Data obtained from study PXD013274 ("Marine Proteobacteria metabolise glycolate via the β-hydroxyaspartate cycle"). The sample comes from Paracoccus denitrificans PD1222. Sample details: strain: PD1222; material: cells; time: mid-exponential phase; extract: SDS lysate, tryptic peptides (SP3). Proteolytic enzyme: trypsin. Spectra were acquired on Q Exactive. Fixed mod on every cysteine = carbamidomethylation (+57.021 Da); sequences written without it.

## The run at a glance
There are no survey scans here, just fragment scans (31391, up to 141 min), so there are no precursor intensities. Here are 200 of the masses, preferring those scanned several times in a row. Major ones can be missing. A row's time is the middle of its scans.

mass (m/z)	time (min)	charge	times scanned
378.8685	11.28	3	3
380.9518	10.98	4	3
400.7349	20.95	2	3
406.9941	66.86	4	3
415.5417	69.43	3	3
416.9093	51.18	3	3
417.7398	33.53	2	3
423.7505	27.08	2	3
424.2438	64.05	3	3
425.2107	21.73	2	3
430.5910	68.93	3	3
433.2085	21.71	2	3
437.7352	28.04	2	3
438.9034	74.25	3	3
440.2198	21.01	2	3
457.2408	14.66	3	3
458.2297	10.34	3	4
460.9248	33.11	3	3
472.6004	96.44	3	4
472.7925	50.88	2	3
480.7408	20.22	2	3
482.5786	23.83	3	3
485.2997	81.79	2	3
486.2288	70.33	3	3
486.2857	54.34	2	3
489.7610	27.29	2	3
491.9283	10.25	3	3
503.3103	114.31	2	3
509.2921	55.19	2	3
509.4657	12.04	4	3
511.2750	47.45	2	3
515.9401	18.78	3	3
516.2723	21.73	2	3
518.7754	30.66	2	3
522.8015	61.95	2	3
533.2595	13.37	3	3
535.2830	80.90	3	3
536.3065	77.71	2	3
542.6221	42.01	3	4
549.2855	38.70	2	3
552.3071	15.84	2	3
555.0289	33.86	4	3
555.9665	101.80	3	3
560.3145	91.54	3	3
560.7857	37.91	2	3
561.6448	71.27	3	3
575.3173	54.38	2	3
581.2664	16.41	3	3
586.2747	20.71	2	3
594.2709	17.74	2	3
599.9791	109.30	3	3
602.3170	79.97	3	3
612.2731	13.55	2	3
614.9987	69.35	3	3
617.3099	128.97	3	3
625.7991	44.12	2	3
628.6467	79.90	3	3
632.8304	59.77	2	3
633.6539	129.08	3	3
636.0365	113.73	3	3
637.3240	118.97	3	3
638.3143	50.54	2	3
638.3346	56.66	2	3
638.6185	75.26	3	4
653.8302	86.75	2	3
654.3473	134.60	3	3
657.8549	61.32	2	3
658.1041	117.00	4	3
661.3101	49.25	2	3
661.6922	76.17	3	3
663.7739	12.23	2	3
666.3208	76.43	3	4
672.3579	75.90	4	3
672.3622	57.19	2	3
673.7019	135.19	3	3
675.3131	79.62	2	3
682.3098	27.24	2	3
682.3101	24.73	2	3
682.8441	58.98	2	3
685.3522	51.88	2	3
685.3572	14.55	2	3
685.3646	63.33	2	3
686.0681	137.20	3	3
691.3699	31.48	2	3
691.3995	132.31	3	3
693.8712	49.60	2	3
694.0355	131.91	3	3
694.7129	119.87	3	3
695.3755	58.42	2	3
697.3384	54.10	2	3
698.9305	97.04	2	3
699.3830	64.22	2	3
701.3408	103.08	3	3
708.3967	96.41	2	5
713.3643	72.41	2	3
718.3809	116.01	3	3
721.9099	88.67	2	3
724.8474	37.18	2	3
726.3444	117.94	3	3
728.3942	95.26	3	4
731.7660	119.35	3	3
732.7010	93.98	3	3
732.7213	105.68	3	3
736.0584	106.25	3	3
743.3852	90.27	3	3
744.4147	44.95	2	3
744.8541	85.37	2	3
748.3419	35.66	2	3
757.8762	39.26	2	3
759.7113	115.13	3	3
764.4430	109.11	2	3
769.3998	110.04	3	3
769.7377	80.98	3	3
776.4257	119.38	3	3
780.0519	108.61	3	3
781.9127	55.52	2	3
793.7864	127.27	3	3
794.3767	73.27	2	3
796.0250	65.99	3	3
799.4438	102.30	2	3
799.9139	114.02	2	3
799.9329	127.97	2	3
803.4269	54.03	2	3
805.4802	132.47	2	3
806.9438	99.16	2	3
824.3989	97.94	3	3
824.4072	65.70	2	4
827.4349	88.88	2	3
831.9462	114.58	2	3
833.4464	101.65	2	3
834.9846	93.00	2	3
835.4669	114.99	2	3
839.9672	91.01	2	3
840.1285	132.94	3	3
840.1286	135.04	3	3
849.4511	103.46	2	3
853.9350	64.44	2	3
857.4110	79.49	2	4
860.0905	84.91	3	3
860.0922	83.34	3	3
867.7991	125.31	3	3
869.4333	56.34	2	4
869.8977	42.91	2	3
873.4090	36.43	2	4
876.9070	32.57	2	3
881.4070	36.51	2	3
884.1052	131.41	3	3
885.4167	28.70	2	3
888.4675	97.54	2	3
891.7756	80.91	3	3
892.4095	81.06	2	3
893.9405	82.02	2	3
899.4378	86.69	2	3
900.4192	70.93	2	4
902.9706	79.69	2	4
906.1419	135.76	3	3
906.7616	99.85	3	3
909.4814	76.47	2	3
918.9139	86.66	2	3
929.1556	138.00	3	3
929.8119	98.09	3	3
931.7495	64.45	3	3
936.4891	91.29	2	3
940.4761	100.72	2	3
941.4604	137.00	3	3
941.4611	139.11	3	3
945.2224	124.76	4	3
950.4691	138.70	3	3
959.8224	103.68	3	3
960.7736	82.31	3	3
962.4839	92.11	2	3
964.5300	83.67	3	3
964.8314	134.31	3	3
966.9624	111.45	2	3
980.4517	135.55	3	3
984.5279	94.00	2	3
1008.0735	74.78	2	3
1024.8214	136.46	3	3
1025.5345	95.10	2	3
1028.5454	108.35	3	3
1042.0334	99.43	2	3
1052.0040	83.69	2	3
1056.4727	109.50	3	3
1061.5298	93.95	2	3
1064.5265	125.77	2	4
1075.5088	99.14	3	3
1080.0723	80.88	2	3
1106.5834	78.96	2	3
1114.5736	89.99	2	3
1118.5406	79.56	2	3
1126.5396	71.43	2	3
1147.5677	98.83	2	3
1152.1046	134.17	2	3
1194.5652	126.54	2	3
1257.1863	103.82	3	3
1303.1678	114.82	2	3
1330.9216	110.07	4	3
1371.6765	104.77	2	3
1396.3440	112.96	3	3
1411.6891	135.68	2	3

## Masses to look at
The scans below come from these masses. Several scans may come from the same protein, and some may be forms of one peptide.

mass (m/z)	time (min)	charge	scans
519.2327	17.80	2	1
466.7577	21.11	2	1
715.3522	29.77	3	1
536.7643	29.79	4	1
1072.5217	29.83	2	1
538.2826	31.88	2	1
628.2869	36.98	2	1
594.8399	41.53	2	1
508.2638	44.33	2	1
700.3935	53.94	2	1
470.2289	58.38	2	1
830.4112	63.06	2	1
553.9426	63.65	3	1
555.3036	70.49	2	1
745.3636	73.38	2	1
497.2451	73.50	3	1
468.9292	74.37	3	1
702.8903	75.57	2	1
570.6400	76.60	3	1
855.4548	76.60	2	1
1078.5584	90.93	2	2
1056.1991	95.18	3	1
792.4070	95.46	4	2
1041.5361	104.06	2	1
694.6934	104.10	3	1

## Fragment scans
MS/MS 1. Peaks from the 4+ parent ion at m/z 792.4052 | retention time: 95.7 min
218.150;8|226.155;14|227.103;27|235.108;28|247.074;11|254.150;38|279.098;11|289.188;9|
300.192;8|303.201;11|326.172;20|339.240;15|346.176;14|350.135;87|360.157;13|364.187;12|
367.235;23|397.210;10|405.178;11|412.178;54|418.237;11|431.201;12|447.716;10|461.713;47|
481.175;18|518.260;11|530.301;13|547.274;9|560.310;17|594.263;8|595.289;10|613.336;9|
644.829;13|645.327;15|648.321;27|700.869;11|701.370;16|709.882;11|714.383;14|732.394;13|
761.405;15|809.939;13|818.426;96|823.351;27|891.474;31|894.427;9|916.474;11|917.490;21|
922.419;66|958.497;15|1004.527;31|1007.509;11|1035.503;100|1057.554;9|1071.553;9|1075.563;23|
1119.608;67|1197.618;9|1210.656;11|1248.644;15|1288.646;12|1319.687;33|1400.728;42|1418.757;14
ID: HGHVNYDVIPGVIYTTPEVASVGLTEEAAK
ID confidence: very strong
Next best: n/a
Peak annotations:
218.150 y2
227.103 internal PE
254.150 internal PGV
279.098 internal YD
289.188 y3
326.172 internal PEV
367.235 internal VIPG
397.210 internal PEVA
412.178 b7²⁺
461.713 b8²⁺
518.260 b9²⁺
530.301 internal PGVIY
547.274 y5
595.289 b11²⁺
644.829 b12²⁺
645.327 b12²⁺ 13C
648.321 y6
700.869 y14²⁺
701.370 b13²⁺
761.405 y7
818.426 y8
823.351 b7
894.427 a8
917.490 y9
922.419 b8
1004.527 y10
1007.509 b29³⁺
1035.503 b9
1057.554 y11-H2O
1075.563 y11
1288.646 b12
1400.728 y14

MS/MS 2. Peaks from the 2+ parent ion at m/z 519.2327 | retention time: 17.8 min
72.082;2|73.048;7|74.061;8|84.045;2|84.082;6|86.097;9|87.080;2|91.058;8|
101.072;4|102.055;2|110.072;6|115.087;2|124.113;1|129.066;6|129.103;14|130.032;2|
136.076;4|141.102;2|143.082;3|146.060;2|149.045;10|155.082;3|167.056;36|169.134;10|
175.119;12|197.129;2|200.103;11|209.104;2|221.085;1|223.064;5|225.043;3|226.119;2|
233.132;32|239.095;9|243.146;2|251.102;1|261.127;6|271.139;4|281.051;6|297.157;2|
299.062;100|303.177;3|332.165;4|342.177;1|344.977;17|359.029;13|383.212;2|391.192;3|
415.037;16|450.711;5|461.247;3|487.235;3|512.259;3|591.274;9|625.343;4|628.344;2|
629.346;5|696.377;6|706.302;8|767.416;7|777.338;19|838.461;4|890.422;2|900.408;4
ID: M(ox)IADAETDR
ID confidence: very strong
Next best: n/a
Peak annotations:
74.061 immonium T
84.045 immonium E-H2O
86.097 immonium L/I
102.055 immonium E
175.119 y1
197.129 b2-CH4SO
233.132 a2
261.127 b2
332.165 b3
391.192 y3
487.235 parent-CH4SO²⁺
591.274 y5
706.302 y6
777.338 y7
890.422 y8

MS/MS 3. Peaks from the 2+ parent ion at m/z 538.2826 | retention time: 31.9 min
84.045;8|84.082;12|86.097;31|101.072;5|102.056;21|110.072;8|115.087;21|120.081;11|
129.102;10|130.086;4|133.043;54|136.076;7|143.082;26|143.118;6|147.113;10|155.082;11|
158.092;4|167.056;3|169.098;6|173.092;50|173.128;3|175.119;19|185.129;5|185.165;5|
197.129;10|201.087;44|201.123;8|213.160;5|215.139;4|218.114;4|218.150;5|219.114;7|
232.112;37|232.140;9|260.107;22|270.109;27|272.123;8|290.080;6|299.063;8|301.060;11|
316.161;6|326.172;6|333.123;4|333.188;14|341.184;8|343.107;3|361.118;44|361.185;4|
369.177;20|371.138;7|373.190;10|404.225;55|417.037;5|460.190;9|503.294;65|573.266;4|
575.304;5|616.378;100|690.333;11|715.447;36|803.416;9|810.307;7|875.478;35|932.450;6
ID: AECVLVATGR
ID confidence: very strong
Next best: n/a
Peak annotations:
84.045 immonium E-H2O
86.097 immonium L/I
102.056 immonium E
133.043 immonium C(cam)
158.092 y1-NH3
173.092 a2
175.119 y1
185.165 internal VL-CO
201.087 b2
213.160 internal VL
232.112 internal CV-CO
232.140 y2
260.107 internal CV
290.080 internal EC
316.161 y3-NH3
333.123 a3
333.188 y3
343.107 b3-H2O
361.118 b3
373.190 internal CVL
404.225 y4
460.190 b4
503.294 y5
573.266 b5
616.378 y6
715.447 y7
875.478 y8
Probably mixed in: AAEIDDELAK, charge 2, m/z 537.77; its peaks: b2 143.082, y1 147.113, y2 218.150, b3 272.123, y5 575.304, y6 690.333, y7 803.416

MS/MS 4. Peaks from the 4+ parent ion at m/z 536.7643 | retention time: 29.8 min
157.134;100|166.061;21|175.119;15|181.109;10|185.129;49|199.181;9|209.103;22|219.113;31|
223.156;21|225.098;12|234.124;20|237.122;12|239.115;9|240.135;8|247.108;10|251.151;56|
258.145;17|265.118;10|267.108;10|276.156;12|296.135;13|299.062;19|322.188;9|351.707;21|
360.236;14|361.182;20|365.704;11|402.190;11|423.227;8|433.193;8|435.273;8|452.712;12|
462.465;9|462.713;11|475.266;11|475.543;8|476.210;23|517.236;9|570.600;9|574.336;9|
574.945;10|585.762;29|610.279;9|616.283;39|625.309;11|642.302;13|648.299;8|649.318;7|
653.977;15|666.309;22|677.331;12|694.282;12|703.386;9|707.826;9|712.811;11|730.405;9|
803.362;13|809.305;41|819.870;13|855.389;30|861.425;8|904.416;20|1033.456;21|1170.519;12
ID: ALLHASHMLHETHENFEK
ID confidence: very strong
Next best: n/a
Peak annotations:
157.134 a2
181.109 internal HA-CO
185.129 b2
209.103 internal HA
223.156 internal LH-CO
225.098 internal SH
239.115 internal TH
251.151 internal LH
258.145 y2-H2O
267.108 internal HE
276.156 y2
296.135 internal HAS
322.188 internal LHA
365.704 b7²⁺
402.190 y6²⁺
423.227 y3
433.193 internal HASH
435.273 b4
452.712 y7²⁺
462.465 y15⁴⁺
462.713 y15⁴⁺ 13C
517.236 y8²⁺
570.600 y14³⁺
585.762 y9²⁺
616.283 y15³⁺
642.302 y10²⁺
648.299 y5-H2O
653.977 y16³⁺
666.309 y5
707.826 y11²⁺
730.405 b7
803.362 y6
819.870 y13²⁺
855.389 y14²⁺
904.416 y7
1033.456 y8
1170.519 y9

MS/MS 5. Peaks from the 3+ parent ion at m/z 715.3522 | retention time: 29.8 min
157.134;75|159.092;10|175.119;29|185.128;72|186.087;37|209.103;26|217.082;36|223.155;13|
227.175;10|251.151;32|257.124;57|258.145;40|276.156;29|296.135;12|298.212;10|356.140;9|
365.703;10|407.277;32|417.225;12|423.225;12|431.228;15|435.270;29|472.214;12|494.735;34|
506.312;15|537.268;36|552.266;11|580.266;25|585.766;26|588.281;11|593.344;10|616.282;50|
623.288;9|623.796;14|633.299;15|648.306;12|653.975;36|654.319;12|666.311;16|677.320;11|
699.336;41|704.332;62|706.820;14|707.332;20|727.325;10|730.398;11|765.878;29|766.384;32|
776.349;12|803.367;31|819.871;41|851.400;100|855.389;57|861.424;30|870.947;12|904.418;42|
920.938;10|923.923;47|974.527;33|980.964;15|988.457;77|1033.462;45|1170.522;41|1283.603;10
The same neutral mass as scan 4, at another charge and at about the same time. Shared peaks include scan 4's y7, y8, y9, y9²⁺, y13²⁺, y14²⁺, y15³⁺ and y16³⁺.
ID: ALLHASHMLHETHENFEK
ID confidence: very strong
Next best: n/a
Peak annotations:
157.134 a2
185.128 b2
209.103 internal HA
223.155 internal LH-CO
227.175 internal LL
251.151 internal LH
258.145 y2-H2O
276.156 y2
296.135 internal HAS
298.212 b3
356.140 internal SHM
365.703 b7²⁺
407.277 a4
423.225 y3
431.228 b8²⁺
435.270 b4
506.312 b5
537.268 y4
585.766 y9²⁺
593.344 b6
616.282 y15³⁺
633.299 y10-H2O²⁺
648.306 y5-H2O
653.975 y16³⁺
666.311 y5
730.398 b7
776.349 y12²⁺
803.367 y6
819.871 y13²⁺
855.389 y14²⁺
904.418 y7
923.923 y15²⁺
974.527 b9
1033.462 y8
1170.522 y9
1283.603 y10
Probably mixed in: GQAWHFASEQNR, charge 2, m/z 715.83; its peaks: y1 175.119, b2 186.087, b3 257.124, b5 580.266, y6 704.332, y7 851.400, y8 988.457

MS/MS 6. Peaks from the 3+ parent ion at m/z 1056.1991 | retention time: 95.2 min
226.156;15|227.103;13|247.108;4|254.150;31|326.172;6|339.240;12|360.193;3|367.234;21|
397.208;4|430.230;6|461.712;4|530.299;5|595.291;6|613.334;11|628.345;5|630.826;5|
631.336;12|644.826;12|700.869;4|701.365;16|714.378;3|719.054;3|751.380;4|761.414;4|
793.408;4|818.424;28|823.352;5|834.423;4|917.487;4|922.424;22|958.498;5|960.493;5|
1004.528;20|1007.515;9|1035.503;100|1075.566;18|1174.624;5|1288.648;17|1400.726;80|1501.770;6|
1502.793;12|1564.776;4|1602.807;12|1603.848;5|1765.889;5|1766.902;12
Same neutral mass as scan 1, at another charge. Shared peaks include that scan's b13²⁺, y7, y8, y9, y10, y11, y14 and y14²⁺.
ID: HGHVNYDVIPGVIYTTPEVASVGLTEEAAK
ID confidence: strong
Next best: n/a
Peak annotations:
227.103 internal PE
254.150 internal PGV
326.172 internal PEV
367.234 internal VIPG
397.208 internal PEVA
461.712 b8²⁺
530.299 internal PGVIY
595.291 b11²⁺
644.826 b12²⁺
700.869 y14²⁺
701.365 b13²⁺
751.380 y15²⁺
761.414 y7
793.408 y16-NH3²⁺
818.424 y8
823.352 b7
917.487 y9
922.424 b8
1004.528 y10
1035.503 b9
1075.566 y11
1174.624 y12
1288.648 b12
1400.726 y14
1501.770 y15
1564.776 b14
1602.807 y16
1765.889 y17
1766.902 b16

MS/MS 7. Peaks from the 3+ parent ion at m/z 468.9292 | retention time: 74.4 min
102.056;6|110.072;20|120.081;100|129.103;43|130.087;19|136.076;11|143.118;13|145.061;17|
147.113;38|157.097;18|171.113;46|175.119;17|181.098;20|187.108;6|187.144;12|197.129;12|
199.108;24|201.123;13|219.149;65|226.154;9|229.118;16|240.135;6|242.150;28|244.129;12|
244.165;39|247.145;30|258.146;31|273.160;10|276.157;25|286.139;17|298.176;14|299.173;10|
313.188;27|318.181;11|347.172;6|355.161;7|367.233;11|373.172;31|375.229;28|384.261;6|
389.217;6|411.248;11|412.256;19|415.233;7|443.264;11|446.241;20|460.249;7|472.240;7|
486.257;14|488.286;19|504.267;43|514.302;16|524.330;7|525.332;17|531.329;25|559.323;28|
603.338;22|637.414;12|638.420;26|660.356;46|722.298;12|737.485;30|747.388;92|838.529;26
ID: FVLGAAVSGVEVEK
ID confidence: very strong
Next best: n/a
Peak annotations:
102.056 immonium E
120.081 immonium F
129.103 y1-H2O
130.087 y1-NH3
143.118 internal LG-CO
145.061 internal SG
147.113 y1
157.097 internal GV
171.113 internal LG
187.108 internal VS
201.123 internal VE-CO
219.149 a2
229.118 internal VE
242.150 internal LGA
244.129 internal VSG
247.145 b2
258.146 y2-H2O
276.157 y2
286.139 internal GVE
299.173 internal GAAV
313.188 internal LGAA
373.172 internal SGVE
375.229 y3
486.257 y4-H2O
488.286 b5
504.267 y4
531.329 a6
559.323 b6
603.338 y5
660.356 y6
747.388 y7

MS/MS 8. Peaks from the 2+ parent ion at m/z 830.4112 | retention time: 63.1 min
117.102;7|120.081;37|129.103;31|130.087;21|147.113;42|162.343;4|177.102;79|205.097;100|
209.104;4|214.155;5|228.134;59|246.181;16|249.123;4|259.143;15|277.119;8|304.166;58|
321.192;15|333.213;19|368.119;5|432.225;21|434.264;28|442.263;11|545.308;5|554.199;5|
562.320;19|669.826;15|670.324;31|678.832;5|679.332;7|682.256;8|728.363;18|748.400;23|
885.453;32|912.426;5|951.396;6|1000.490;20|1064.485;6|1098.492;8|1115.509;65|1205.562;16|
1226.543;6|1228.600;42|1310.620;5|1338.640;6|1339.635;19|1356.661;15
ID: GFVQIDDHWQTSVK
ID confidence: very strong
Next best: n/a
Peak annotations:
120.081 immonium F
129.103 y1-H2O
130.087 y1-NH3
147.113 y1
177.102 a2
205.097 b2
228.134 internal VQ
246.181 y2
304.166 b3
333.213 y3
368.119 internal DDH
432.225 b4
434.264 y4
545.308 b5
554.199 internal DDHW
562.320 y5
669.826 y11-H2O²⁺
670.324 y11-NH3²⁺
678.832 y11²⁺
679.332 y11²⁺ 13C
728.363 y12²⁺
748.400 y6
885.453 y7
912.426 b8
1000.490 y8
1098.492 b9
1115.509 y9
1226.543 b10
1228.600 y10
1338.640 y11-H2O
1339.635 y11-NH3
1356.661 y11

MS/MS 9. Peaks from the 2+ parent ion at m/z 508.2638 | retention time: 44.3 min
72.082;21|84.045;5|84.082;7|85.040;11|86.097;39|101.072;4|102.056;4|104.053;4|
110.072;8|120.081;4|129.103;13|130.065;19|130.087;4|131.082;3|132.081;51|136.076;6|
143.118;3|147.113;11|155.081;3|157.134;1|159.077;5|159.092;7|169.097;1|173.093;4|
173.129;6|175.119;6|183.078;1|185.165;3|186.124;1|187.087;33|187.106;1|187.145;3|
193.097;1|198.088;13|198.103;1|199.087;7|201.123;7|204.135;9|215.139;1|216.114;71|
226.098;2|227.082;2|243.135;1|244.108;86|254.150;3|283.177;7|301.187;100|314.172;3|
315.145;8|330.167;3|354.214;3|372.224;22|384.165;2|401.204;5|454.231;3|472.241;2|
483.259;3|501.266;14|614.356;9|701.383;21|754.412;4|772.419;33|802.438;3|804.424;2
ID: GWASIEAPGK
ID confidence: very strong
Next best: n/a
Peak annotations:
84.045 immonium E-H2O
84.082 immonium K-NH3
86.097 immonium L/I
102.056 immonium E
129.103 y1-H2O
130.087 y1-NH3
131.082 internal AS-CO
147.113 y1
155.081 internal PG
159.077 internal AS
159.092 immonium W
169.097 internal AP
173.129 internal SI-CO
186.124 y2-H2O
187.106 y2-NH3
201.123 internal SI
204.135 y2
215.139 internal IE-CO
216.114 a2
226.098 b2-H2O
243.135 internal IE
244.108 b2
283.177 y3-H2O
301.187 y3
314.172 internal IEA
315.145 b3
330.167 internal SIE
354.214 y4-H2O
372.224 y4
384.165 b4-H2O
401.204 internal ASIE
483.259 y5-H2O
501.266 y5
614.356 y6
701.383 y7
754.412 y8-H2O
772.419 y8

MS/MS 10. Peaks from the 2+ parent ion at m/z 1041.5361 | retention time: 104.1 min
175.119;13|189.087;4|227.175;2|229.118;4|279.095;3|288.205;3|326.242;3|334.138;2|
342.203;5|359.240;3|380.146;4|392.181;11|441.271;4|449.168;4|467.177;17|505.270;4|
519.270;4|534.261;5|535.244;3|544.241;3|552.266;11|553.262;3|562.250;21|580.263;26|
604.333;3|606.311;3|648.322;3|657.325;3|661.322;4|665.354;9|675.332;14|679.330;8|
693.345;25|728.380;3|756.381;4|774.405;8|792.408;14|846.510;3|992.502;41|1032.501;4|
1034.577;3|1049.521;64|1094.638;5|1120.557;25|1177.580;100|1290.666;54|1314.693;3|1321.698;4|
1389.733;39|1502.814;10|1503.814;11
ID: STYDLIVIGAGPGGYVCAIR
ID confidence: very strong
Next best: n/a
Peak annotations:
175.119 y1
189.087 b2
227.175 internal LI
229.118 internal DL
279.095 internal YD
288.205 y2
326.242 internal LIV
334.138 b3-H2O
342.203 internal DLI
359.240 y3
380.146 internal TYD
392.181 internal YDL
441.271 internal DLIV
449.168 b4-H2O
467.177 b4
519.270 y4
552.266 y11-NH3²⁺
562.250 b5-H2O
580.263 b5
665.354 a6
675.332 b6-H2O
693.345 b6
774.405 b7-H2O
792.408 b7
992.502 y9
1032.501 y10-NH3
1049.521 y10
1120.557 y11
1177.580 y12
1290.666 y13
1389.733 y14
1502.814 y15
1503.814 y15 13C

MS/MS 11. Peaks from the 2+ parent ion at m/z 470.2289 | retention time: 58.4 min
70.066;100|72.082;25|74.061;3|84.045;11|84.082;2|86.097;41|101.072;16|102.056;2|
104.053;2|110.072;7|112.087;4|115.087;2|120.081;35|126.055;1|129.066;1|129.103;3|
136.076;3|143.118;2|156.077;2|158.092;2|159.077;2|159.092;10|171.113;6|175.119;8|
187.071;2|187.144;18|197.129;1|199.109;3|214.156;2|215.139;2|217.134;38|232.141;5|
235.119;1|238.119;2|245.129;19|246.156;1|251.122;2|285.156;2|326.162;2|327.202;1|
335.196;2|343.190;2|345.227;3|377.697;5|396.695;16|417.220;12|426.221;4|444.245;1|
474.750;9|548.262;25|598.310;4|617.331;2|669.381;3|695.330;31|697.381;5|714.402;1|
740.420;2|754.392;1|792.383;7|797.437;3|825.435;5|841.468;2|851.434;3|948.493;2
ID: FPFMGNAR
ID confidence: very strong
Next best: n/a
Peak annotations:
70.066 immonium P
104.053 immonium M
112.087 immonium R-NH3
120.081 immonium F
158.092 y1-NH3
175.119 y1
217.134 a2
245.129 b2
246.156 y2
396.695 y7²⁺
417.220 y4
548.262 y5
695.330 y6
792.383 y7

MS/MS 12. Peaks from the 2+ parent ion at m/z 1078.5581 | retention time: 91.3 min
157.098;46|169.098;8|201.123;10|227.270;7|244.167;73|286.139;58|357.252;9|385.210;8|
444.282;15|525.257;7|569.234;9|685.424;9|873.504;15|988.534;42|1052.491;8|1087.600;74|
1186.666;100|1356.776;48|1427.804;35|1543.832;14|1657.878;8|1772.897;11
ID: GVEVDNDAGIVVDSTGALSLPK
ID confidence: very strong
Next best: n/a
Peak annotations:
157.098 b2
201.123 internal LS
244.167 y2
286.139 b3
357.252 y3
385.210 b4
444.282 y4
685.424 y7
873.504 y9
988.534 y10
1052.491 b11-NH3
1087.600 y11
1186.666 y12
1356.776 y14
1427.804 y15

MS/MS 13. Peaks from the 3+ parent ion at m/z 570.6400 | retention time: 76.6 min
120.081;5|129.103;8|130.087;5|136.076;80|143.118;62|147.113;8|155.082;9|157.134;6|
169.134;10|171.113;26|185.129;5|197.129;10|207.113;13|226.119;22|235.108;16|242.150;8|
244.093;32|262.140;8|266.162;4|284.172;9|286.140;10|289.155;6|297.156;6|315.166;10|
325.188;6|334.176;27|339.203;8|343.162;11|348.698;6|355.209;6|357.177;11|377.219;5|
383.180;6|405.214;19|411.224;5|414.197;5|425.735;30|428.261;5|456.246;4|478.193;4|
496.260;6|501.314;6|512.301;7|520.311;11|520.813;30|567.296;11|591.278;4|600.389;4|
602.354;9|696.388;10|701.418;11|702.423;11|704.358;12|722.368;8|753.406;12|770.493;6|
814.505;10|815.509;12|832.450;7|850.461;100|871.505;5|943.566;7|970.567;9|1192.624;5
ID: GIYAIGDAVPGPMLAHK
ID confidence: very strong
Next best: n/a
Peak annotations:
129.103 y1-H2O
130.087 y1-NH3
136.076 immonium Y
143.118 a2
147.113 y1
155.082 internal PG
157.134 internal AI-CO
169.134 internal VP-CO
171.113 b2
185.129 internal AI
197.129 internal VP
207.113 internal YA-CO
235.108 internal YA
242.150 internal AIG
244.093 internal GDA
266.162 y2-H2O
284.172 y2
286.140 internal IGD
325.188 internal AVPG
334.176 b3
343.162 internal GDAV
348.698 y6²⁺
355.209 y3
357.177 internal AIGD
377.219 a4
405.214 b4
425.735 y8²⁺
496.260 internal PGPML
567.296 internal PGPMLA
696.388 y6
753.406 y7
850.461 y8
1192.624 y12

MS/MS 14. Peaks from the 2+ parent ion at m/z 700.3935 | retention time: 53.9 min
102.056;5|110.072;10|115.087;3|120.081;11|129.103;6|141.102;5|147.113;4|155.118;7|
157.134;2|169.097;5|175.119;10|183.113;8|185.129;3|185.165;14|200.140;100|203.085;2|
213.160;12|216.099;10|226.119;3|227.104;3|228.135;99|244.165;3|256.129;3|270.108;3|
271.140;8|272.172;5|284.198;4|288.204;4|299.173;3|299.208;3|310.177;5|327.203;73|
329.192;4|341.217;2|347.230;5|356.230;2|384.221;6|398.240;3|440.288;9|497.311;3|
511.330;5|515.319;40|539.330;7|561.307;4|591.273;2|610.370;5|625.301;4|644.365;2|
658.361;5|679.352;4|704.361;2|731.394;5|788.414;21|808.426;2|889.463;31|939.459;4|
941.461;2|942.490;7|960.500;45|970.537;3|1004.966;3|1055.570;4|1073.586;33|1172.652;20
ID: NIVIATGSEPASLK
ID confidence: very strong
Next best: n/a
Peak annotations:
102.056 immonium E
129.103 y1-H2O
141.102 internal PA-CO
147.113 y1
157.134 internal IA-CO
169.097 internal PA
185.129 internal IA
185.165 internal IV-CO
200.140 a2
213.160 internal IV
227.104 internal EP
228.135 b2
256.129 internal PAS
284.198 internal VIA
299.208 a3
310.177 b3-NH3
327.203 b3
347.230 y3
440.288 b4
497.311 y5-H2O
515.319 y5
644.365 y6
731.394 y7
788.414 y8
889.463 y9
942.490 y10-H2O
960.500 y10
1055.570 y11-H2O
1073.586 y11
1172.652 y12

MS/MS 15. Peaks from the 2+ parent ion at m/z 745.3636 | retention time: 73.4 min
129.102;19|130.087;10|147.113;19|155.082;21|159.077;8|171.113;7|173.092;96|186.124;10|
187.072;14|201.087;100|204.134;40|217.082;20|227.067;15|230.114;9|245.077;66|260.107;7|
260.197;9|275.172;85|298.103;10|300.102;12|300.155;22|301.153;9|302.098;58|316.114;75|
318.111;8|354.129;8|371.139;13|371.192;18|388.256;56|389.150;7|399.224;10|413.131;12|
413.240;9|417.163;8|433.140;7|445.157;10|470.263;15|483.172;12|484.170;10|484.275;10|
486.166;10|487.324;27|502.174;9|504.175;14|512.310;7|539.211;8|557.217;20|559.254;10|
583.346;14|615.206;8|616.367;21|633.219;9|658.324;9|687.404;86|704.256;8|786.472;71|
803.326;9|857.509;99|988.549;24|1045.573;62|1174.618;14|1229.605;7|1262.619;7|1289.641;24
ID: AEDEGMAVAEVIAGK
ID confidence: very strong
Next best: n/a
Peak annotations:
129.102 y1-H2O
130.087 y1-NH3
147.113 y1
159.077 internal EG-CO
171.113 internal AV
173.092 a2
186.124 y2-H2O
187.072 internal EG
201.087 b2
204.134 y2
217.082 internal ED-CO
227.067 internal ED-H2O
245.077 internal ED
260.107 internal GMA
275.172 y3
298.103 b3-H2O
300.102 internal EGM-H2O
300.155 internal VAE
302.098 internal DEG
316.114 b3
318.111 internal EGM
371.192 internal AVAE
388.256 y4
389.150 internal EGMA
399.224 internal VAEV
413.240 internal AEVI
417.163 a4
433.140 internal DEGM
445.157 b4
484.170 b5-H2O
487.324 y5
502.174 b5
615.206 b6-H2O
616.367 y6
633.219 b6
687.404 y7
704.256 b7
786.472 y8
803.326 b8
857.509 y9
988.549 y10
1045.573 y11
1174.618 y12
1289.641 y13

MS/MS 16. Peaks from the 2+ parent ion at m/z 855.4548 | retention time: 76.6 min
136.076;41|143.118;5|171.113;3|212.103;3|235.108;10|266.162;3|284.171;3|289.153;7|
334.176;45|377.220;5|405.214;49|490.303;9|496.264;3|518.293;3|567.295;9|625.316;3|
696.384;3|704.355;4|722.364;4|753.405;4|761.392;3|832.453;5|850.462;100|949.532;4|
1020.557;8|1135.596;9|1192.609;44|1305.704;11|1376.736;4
Same neutral mass as scan 13, in a different charge state and at about the same time. Recurring here: scan 13's b2, b3, b4, y2, y6, y7, y8 and y12.
ID: GIYAIGDAVPGPMLAHK
ID confidence: very strong
Next best: n/a
Peak annotations:
136.076 immonium Y
143.118 a2
171.113 b2
235.108 internal YA
266.162 y2-H2O
284.171 y2
334.176 b3
377.220 a4
405.214 b4
490.303 a5
518.293 b5
567.295 internal PGPMLA
696.384 y6
753.405 y7
761.392 b8
850.462 y8
949.532 y9
1020.557 y10
1135.596 y11
1192.609 y12
1305.704 y13
1376.736 y14

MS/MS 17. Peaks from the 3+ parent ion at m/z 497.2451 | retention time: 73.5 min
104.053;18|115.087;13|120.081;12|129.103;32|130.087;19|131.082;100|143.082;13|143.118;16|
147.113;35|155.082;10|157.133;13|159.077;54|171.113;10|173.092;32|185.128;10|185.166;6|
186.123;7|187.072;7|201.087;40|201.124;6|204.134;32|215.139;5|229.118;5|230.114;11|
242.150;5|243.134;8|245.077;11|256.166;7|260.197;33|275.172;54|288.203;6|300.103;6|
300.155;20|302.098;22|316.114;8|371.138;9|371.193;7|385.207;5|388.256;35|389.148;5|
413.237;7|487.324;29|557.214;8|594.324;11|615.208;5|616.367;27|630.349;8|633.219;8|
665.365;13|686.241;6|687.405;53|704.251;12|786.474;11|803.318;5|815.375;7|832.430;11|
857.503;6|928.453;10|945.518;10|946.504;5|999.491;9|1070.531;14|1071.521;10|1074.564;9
The same neutral mass as scan 15, at another charge and at about the same time. The peaks in common include that scan's y2, y3, y4, y5, y6, y7, y8 and y9.
ID: AEDEGMAVAEVIAGK
ID confidence: very strong
Next best: n/a
Peak annotations:
104.053 immonium M
129.103 y1-H2O
130.087 y1-NH3
143.118 internal AV-CO
147.113 y1
157.133 internal IA-CO
159.077 internal EG-CO
171.113 internal AV
173.092 a2
185.128 internal IA
186.123 y2-H2O
187.072 internal EG
201.087 b2
201.124 internal EV-CO
204.134 y2
229.118 internal EV
242.150 internal AVA
245.077 internal ED
275.172 y3
300.155 internal VAE
302.098 internal DEG
316.114 b3
371.193 internal AVAE
388.256 y4
389.148 internal EGMA
413.237 internal AEVI
487.324 y5
615.208 b6-H2O
616.367 y6
633.219 b6
686.241 b7-H2O
687.405 y7
704.251 b7
786.474 y8
803.318 b8
857.503 y9

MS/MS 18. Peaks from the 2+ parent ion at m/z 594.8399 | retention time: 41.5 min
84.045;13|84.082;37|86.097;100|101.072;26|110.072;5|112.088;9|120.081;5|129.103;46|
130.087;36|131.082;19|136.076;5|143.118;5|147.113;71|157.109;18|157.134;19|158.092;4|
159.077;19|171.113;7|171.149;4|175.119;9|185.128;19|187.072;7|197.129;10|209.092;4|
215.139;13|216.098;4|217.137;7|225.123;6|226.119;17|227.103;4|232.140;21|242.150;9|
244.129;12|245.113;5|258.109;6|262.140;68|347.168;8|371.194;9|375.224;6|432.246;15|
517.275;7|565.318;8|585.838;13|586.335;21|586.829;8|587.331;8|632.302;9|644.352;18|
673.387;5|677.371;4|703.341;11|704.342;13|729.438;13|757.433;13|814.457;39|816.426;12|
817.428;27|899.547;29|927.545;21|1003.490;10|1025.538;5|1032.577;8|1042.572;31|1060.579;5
ID: RPYVAGLGLDK
ID confidence: very strong
Next best: n/a
Peak annotations:
84.082 immonium K-NH3
86.097 immonium L/I
112.088 immonium R-NH3
129.103 y1-H2O
130.087 y1-NH3
136.076 immonium Y
143.118 internal VA-CO
147.113 y1
171.113 internal VA
242.150 internal AGL
244.129 y2-H2O
245.113 y2-NH3
262.140 y2
375.224 y3
432.246 y4
585.838 parent-H2O²⁺
587.331 b5
644.352 b6
673.387 y7
729.438 a7
757.433 b7
814.457 b8
899.547 a9
927.545 b9
1025.538 b10-NH3
1032.577 y10
1042.572 b10

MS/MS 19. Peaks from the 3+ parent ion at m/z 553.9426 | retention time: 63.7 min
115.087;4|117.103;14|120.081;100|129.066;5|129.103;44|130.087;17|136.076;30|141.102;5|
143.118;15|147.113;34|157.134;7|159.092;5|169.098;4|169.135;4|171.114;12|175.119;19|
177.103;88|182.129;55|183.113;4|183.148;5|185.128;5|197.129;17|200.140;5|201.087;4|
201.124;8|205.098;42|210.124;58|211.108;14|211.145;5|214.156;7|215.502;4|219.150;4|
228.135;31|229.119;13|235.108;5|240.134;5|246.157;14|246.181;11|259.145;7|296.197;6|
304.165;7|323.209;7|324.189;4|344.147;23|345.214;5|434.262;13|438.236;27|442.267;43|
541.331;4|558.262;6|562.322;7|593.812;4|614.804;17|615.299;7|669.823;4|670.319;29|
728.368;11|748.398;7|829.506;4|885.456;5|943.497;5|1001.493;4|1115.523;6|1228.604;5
The same neutral mass as scan 8, at another charge. Shared peaks include that scan's y2, y4, y5, y6, y7, y9, y10 and y12²⁺.
ID: GFVQIDDHWQTSVK
ID confidence: very strong
Next best: n/a
Peak annotations:
120.081 immonium F
129.103 y1-H2O
130.087 y1-NH3
147.113 y1
159.092 immonium W
177.103 a2
200.140 internal VQ-CO
201.124 internal ID-CO
205.098 b2
228.135 internal VQ
229.119 internal ID
246.181 y2
304.165 b3
344.147 internal IDD
434.262 y4
558.262 y9²⁺
562.322 y5
614.804 y10²⁺
669.823 y11-H2O²⁺
670.319 y11-NH3²⁺
728.368 y12²⁺
748.398 y6
885.456 y7
1115.523 y9
1228.604 y10

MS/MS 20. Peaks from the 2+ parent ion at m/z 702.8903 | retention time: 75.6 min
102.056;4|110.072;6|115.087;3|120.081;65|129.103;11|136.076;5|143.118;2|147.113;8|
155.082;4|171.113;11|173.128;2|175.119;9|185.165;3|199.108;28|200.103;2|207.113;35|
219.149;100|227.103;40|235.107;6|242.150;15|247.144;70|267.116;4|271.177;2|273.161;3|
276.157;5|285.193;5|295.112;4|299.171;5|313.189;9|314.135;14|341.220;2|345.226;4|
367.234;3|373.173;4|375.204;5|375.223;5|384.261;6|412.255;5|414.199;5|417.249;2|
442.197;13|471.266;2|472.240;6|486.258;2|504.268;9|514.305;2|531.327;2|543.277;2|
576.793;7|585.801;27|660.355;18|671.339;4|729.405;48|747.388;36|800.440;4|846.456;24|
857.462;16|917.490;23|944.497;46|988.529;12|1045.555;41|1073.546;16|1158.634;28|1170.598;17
The same neutral mass as scan 7, in a different charge state. Shared peaks include scan 7's b2, y1, y2, y3, y4, y6 and y7.
ID: FVLGAAVSGVEVEK
ID confidence: very strong
Next best: n/a
Peak annotations:
102.056 immonium E
120.081 immonium F
129.103 y1-H2O
143.118 internal LG-CO
147.113 y1
171.113 internal LG
200.103 internal GAA
219.149 a2
242.150 internal LGA
247.144 b2
276.157 y2
299.171 internal GAAV
313.189 internal LGAA
341.220 internal VLGA
373.173 internal SGVE
375.223 y3
417.249 b4
486.258 y4-H2O
504.268 y4
660.355 y6
747.388 y7
846.456 y8
917.490 y9
988.529 y10
1045.555 y11
1158.634 y12
Probably mixed in: SFPESGAPWTGLR, charge 2, m/z 702.85; its peaks: y1 175.119, b2 235.107, y3 345.226, y6 729.405, y7 800.440, y8 857.462, y9 944.497

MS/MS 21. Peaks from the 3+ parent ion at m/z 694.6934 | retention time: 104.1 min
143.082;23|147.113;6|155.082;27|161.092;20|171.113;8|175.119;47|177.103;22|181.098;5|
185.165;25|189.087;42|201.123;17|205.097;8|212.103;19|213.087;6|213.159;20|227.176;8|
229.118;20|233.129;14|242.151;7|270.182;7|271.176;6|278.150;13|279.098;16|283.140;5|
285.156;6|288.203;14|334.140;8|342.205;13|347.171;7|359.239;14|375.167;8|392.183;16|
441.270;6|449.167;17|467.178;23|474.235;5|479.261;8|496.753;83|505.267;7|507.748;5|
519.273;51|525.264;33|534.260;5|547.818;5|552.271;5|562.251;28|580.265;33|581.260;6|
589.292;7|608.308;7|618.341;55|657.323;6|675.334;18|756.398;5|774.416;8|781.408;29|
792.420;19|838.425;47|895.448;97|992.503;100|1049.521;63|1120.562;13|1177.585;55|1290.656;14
Same neutral mass as scan 10, at another charge and at about the same time. Recurring here: scan 10's y2, y3, y4, y9, y10, y11, y12 and y13.
ID: STYDLIVIGAGPGGYVCAIR
ID confidence: very strong
Next best: n/a
Peak annotations:
155.082 internal GP
161.092 a2
171.113 internal IG
175.119 y1
185.165 internal IV-CO
189.087 b2
201.123 internal DL-CO
212.103 internal GPG
213.159 internal IV
227.176 internal LI
229.118 internal DL
242.151 internal IGA
270.182 internal VIG
271.176 y2-NH3
279.098 internal YD
283.140 internal GAGP
288.203 y2
334.140 b3-H2O
342.205 internal DLI
359.239 y3
375.167 internal PGGY
392.183 internal YDL
441.270 internal DLIV
449.167 b4-H2O
467.178 b4
474.235 internal PGGYV
496.753 y9²⁺
505.267 internal YDLI
519.273 y4
525.264 y10²⁺
552.271 y11-NH3²⁺
562.251 b5-H2O
580.265 b5
589.292 y12²⁺
618.341 y5
675.334 b6-H2O
774.416 b7-H2O
781.408 y6
792.420 b7
838.425 y7
895.448 y8
992.503 y9
1049.521 y10
1120.562 y11
1177.585 y12
1290.656 y13

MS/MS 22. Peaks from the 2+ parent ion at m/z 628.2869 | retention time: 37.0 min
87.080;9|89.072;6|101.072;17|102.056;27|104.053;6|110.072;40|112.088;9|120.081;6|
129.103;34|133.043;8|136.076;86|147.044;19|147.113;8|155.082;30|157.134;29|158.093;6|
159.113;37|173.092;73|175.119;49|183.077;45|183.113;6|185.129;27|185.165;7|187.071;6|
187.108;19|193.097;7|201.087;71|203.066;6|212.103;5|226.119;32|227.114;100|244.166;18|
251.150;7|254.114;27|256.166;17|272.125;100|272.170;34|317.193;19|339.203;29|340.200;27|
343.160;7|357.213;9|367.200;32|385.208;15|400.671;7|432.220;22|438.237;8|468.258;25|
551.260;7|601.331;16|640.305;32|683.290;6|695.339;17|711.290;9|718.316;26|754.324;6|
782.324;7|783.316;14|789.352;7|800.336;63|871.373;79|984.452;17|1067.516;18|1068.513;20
ID: EAALACGDGAIHA
ID confidence: strong
Next best: n/a
Peak annotations:
102.056 a1
110.072 immonium H
133.043 immonium C(cam)
157.134 internal AL-CO
173.092 a2
183.077 b2-H2O
185.129 internal AL
201.087 b2
227.114 y2
251.150 internal IH
254.114 b3-H2O
256.166 internal AAL
272.125 b3
340.200 y3
357.213 a4
367.200 b4-H2O
385.208 b4
400.671 y8²⁺
438.237 b5-H2O
468.258 y5
640.305 y7
782.324 y8-H2O
800.336 y8
871.373 y9
984.452 y10

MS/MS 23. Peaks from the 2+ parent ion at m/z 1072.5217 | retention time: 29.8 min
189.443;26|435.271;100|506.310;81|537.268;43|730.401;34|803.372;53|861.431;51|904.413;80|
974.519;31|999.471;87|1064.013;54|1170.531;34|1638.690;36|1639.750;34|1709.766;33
The same neutral mass as scan 4, at another charge and at about the same time. The peaks in common include scan 4's b4, b7, y6, y7 and y9.
ID: ALLHASHMLHETHENFEK
ID confidence: very strong
Next best: n/a
Peak annotations:
435.271 b4
506.310 b5
537.268 y4
730.401 b7
803.372 y6
861.431 b8
904.413 y7
974.519 b9
999.471 b17²⁺
1064.013 parent-NH3²⁺
1170.531 y9
1709.766 y14

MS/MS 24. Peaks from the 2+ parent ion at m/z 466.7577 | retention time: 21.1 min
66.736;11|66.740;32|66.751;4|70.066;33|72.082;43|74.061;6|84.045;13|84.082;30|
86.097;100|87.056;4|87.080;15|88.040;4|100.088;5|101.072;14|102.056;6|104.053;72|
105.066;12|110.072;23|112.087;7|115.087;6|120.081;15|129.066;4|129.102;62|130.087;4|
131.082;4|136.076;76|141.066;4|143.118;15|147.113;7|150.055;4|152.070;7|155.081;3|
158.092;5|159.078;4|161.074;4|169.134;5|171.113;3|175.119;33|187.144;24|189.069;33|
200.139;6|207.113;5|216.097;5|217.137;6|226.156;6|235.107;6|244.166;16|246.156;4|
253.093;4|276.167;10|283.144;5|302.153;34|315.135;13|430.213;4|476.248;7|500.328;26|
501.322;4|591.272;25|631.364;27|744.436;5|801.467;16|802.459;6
ID: MGLMGAKPK
ID confidence: very strong
Next best: n/a
Peak annotations:
70.066 immonium P
84.082 immonium K-NH3
86.097 immonium L/I
104.053 immonium M
129.102 y1-H2O
130.087 y1-NH3
147.113 y1
161.074 a2
189.069 b2
226.156 y2-H2O
244.166 y2
302.153 b3
631.364 y6
744.436 y7
801.467 y8

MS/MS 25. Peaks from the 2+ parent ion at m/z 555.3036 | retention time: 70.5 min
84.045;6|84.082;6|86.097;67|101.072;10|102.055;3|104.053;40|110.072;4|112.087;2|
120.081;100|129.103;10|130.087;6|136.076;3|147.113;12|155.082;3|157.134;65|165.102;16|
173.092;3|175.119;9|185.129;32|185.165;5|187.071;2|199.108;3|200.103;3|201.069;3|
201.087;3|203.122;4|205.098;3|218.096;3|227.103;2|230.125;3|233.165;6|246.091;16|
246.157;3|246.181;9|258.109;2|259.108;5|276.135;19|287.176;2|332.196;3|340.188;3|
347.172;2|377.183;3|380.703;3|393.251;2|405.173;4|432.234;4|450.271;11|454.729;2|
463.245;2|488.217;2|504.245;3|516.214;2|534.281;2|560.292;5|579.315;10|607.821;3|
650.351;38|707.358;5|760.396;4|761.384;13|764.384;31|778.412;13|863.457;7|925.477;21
ID: ALFQAEGFVK
ID confidence: very strong
Next best: n/a
Peak annotations:
84.045 immonium E-H2O
84.082 immonium K-NH3
86.097 immonium L/I
101.072 immonium Q
102.055 immonium E
120.081 immonium F
129.103 y1-H2O
130.087 y1-NH3
147.113 y1
157.134 a2
173.092 internal AE-CO
185.129 b2
187.071 internal EG
200.103 internal QA
201.087 internal AE
205.098 internal GF
246.181 y2
258.109 internal AEG
276.135 internal FQ
332.196 b3
347.172 internal FQA
380.703 y7-H2O²⁺
393.251 y3
450.271 y4
454.729 y8-NH3²⁺
463.245 y8²⁺
579.315 y5
650.351 y6
760.396 y7-H2O
761.384 y7-NH3
778.412 y7
925.477 y8

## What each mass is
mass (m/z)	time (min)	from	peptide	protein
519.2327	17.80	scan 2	M(ox)IADAETDR	Dihydrolipoyl dehydrogenase (A1AZG9)
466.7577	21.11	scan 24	MGLMGAKPK	Dihydrolipoyl dehydrogenase (A1AZG9)
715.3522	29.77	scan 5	ALLHASHMLHETHENFEK	Dihydrolipoyl dehydrogenase (A1AZG9)
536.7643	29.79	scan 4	ALLHASHMLHETHENFEK	Dihydrolipoyl dehydrogenase (A1AZG9)
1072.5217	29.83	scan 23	ALLHASHMLHETHENFEK	Dihydrolipoyl dehydrogenase (A1AZG9)
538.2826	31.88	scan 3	AECVLVATGR	Dihydrolipoyl dehydrogenase (A1AZG9)
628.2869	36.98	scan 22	EAALACGDGAIHA	Dihydrolipoyl dehydrogenase (A1AZG9)
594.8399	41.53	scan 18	RPYVAGLGLDK	Dihydrolipoyl dehydrogenase (A1AZG9)
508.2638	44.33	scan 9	GWASIEAPGK	Dihydrolipoyl dehydrogenase (A1AZG9)
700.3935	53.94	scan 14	NIVIATGSEPASLK	Dihydrolipoyl dehydrogenase (A1AZG9)
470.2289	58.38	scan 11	FPFMGNAR	Dihydrolipoyl dehydrogenase (A1AZG9)
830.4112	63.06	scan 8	GFVQIDDHWQTSVK	Dihydrolipoyl dehydrogenase (A1AZG9)
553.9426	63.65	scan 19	GFVQIDDHWQTSVK	Dihydrolipoyl dehydrogenase (A1AZG9)
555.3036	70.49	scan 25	ALFQAEGFVK	Dihydrolipoyl dehydrogenase (A1AZG9)
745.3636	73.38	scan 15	AEDEGMAVAEVIAGK	Dihydrolipoyl dehydrogenase (A1AZG9)
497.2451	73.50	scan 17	AEDEGMAVAEVIAGK	Dihydrolipoyl dehydrogenase (A1AZG9)
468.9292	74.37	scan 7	FVLGAAVSGVEVEK	Dihydrolipoyl dehydrogenase (A1AZG9)
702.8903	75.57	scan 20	FVLGAAVSGVEVEK	Dihydrolipoyl dehydrogenase (A1AZG9)
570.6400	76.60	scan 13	GIYAIGDAVPGPMLAHK	Dihydrolipoyl dehydrogenase (A1AZG9)
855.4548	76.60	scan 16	GIYAIGDAVPGPMLAHK	Dihydrolipoyl dehydrogenase (A1AZG9)
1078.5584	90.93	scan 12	GVEVDNDAGIVVDSTGALSLPK	Dihydrolipoyl dehydrogenase (A1AZG9)
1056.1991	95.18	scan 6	HGHVNYDVIPGVIYTTPEVASVGLTEEAAK	Dihydrolipoyl dehydrogenase (A1AZG9)
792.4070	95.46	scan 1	HGHVNYDVIPGVIYTTPEVASVGLTEEAAK	Dihydrolipoyl dehydrogenase (A1AZG9)
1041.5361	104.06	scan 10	STYDLIVIGAGPGGYVCAIR	Dihydrolipoyl dehydrogenase (A1AZG9)
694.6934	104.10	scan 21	STYDLIVIGAGPGGYVCAIR	Dihydrolipoyl dehydrogenase (A1AZG9)

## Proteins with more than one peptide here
- Scans 1, 2, 3, 4, 5, 6, 7, 8, 9, 10, 11, 12, 13, 14, 15, 16, 17, 18, 19, 20, 21, 22, 23, 24 and 25: 17 peptides of Dihydrolipoyl dehydrogenase (Pden_0551, A1AZG9). These scans cover residues 2-21, 52-78, 113-122, 134-169, 229-242, 262-282, 291-366, 377-384, 387-405 and 452-464 of its 464 residues.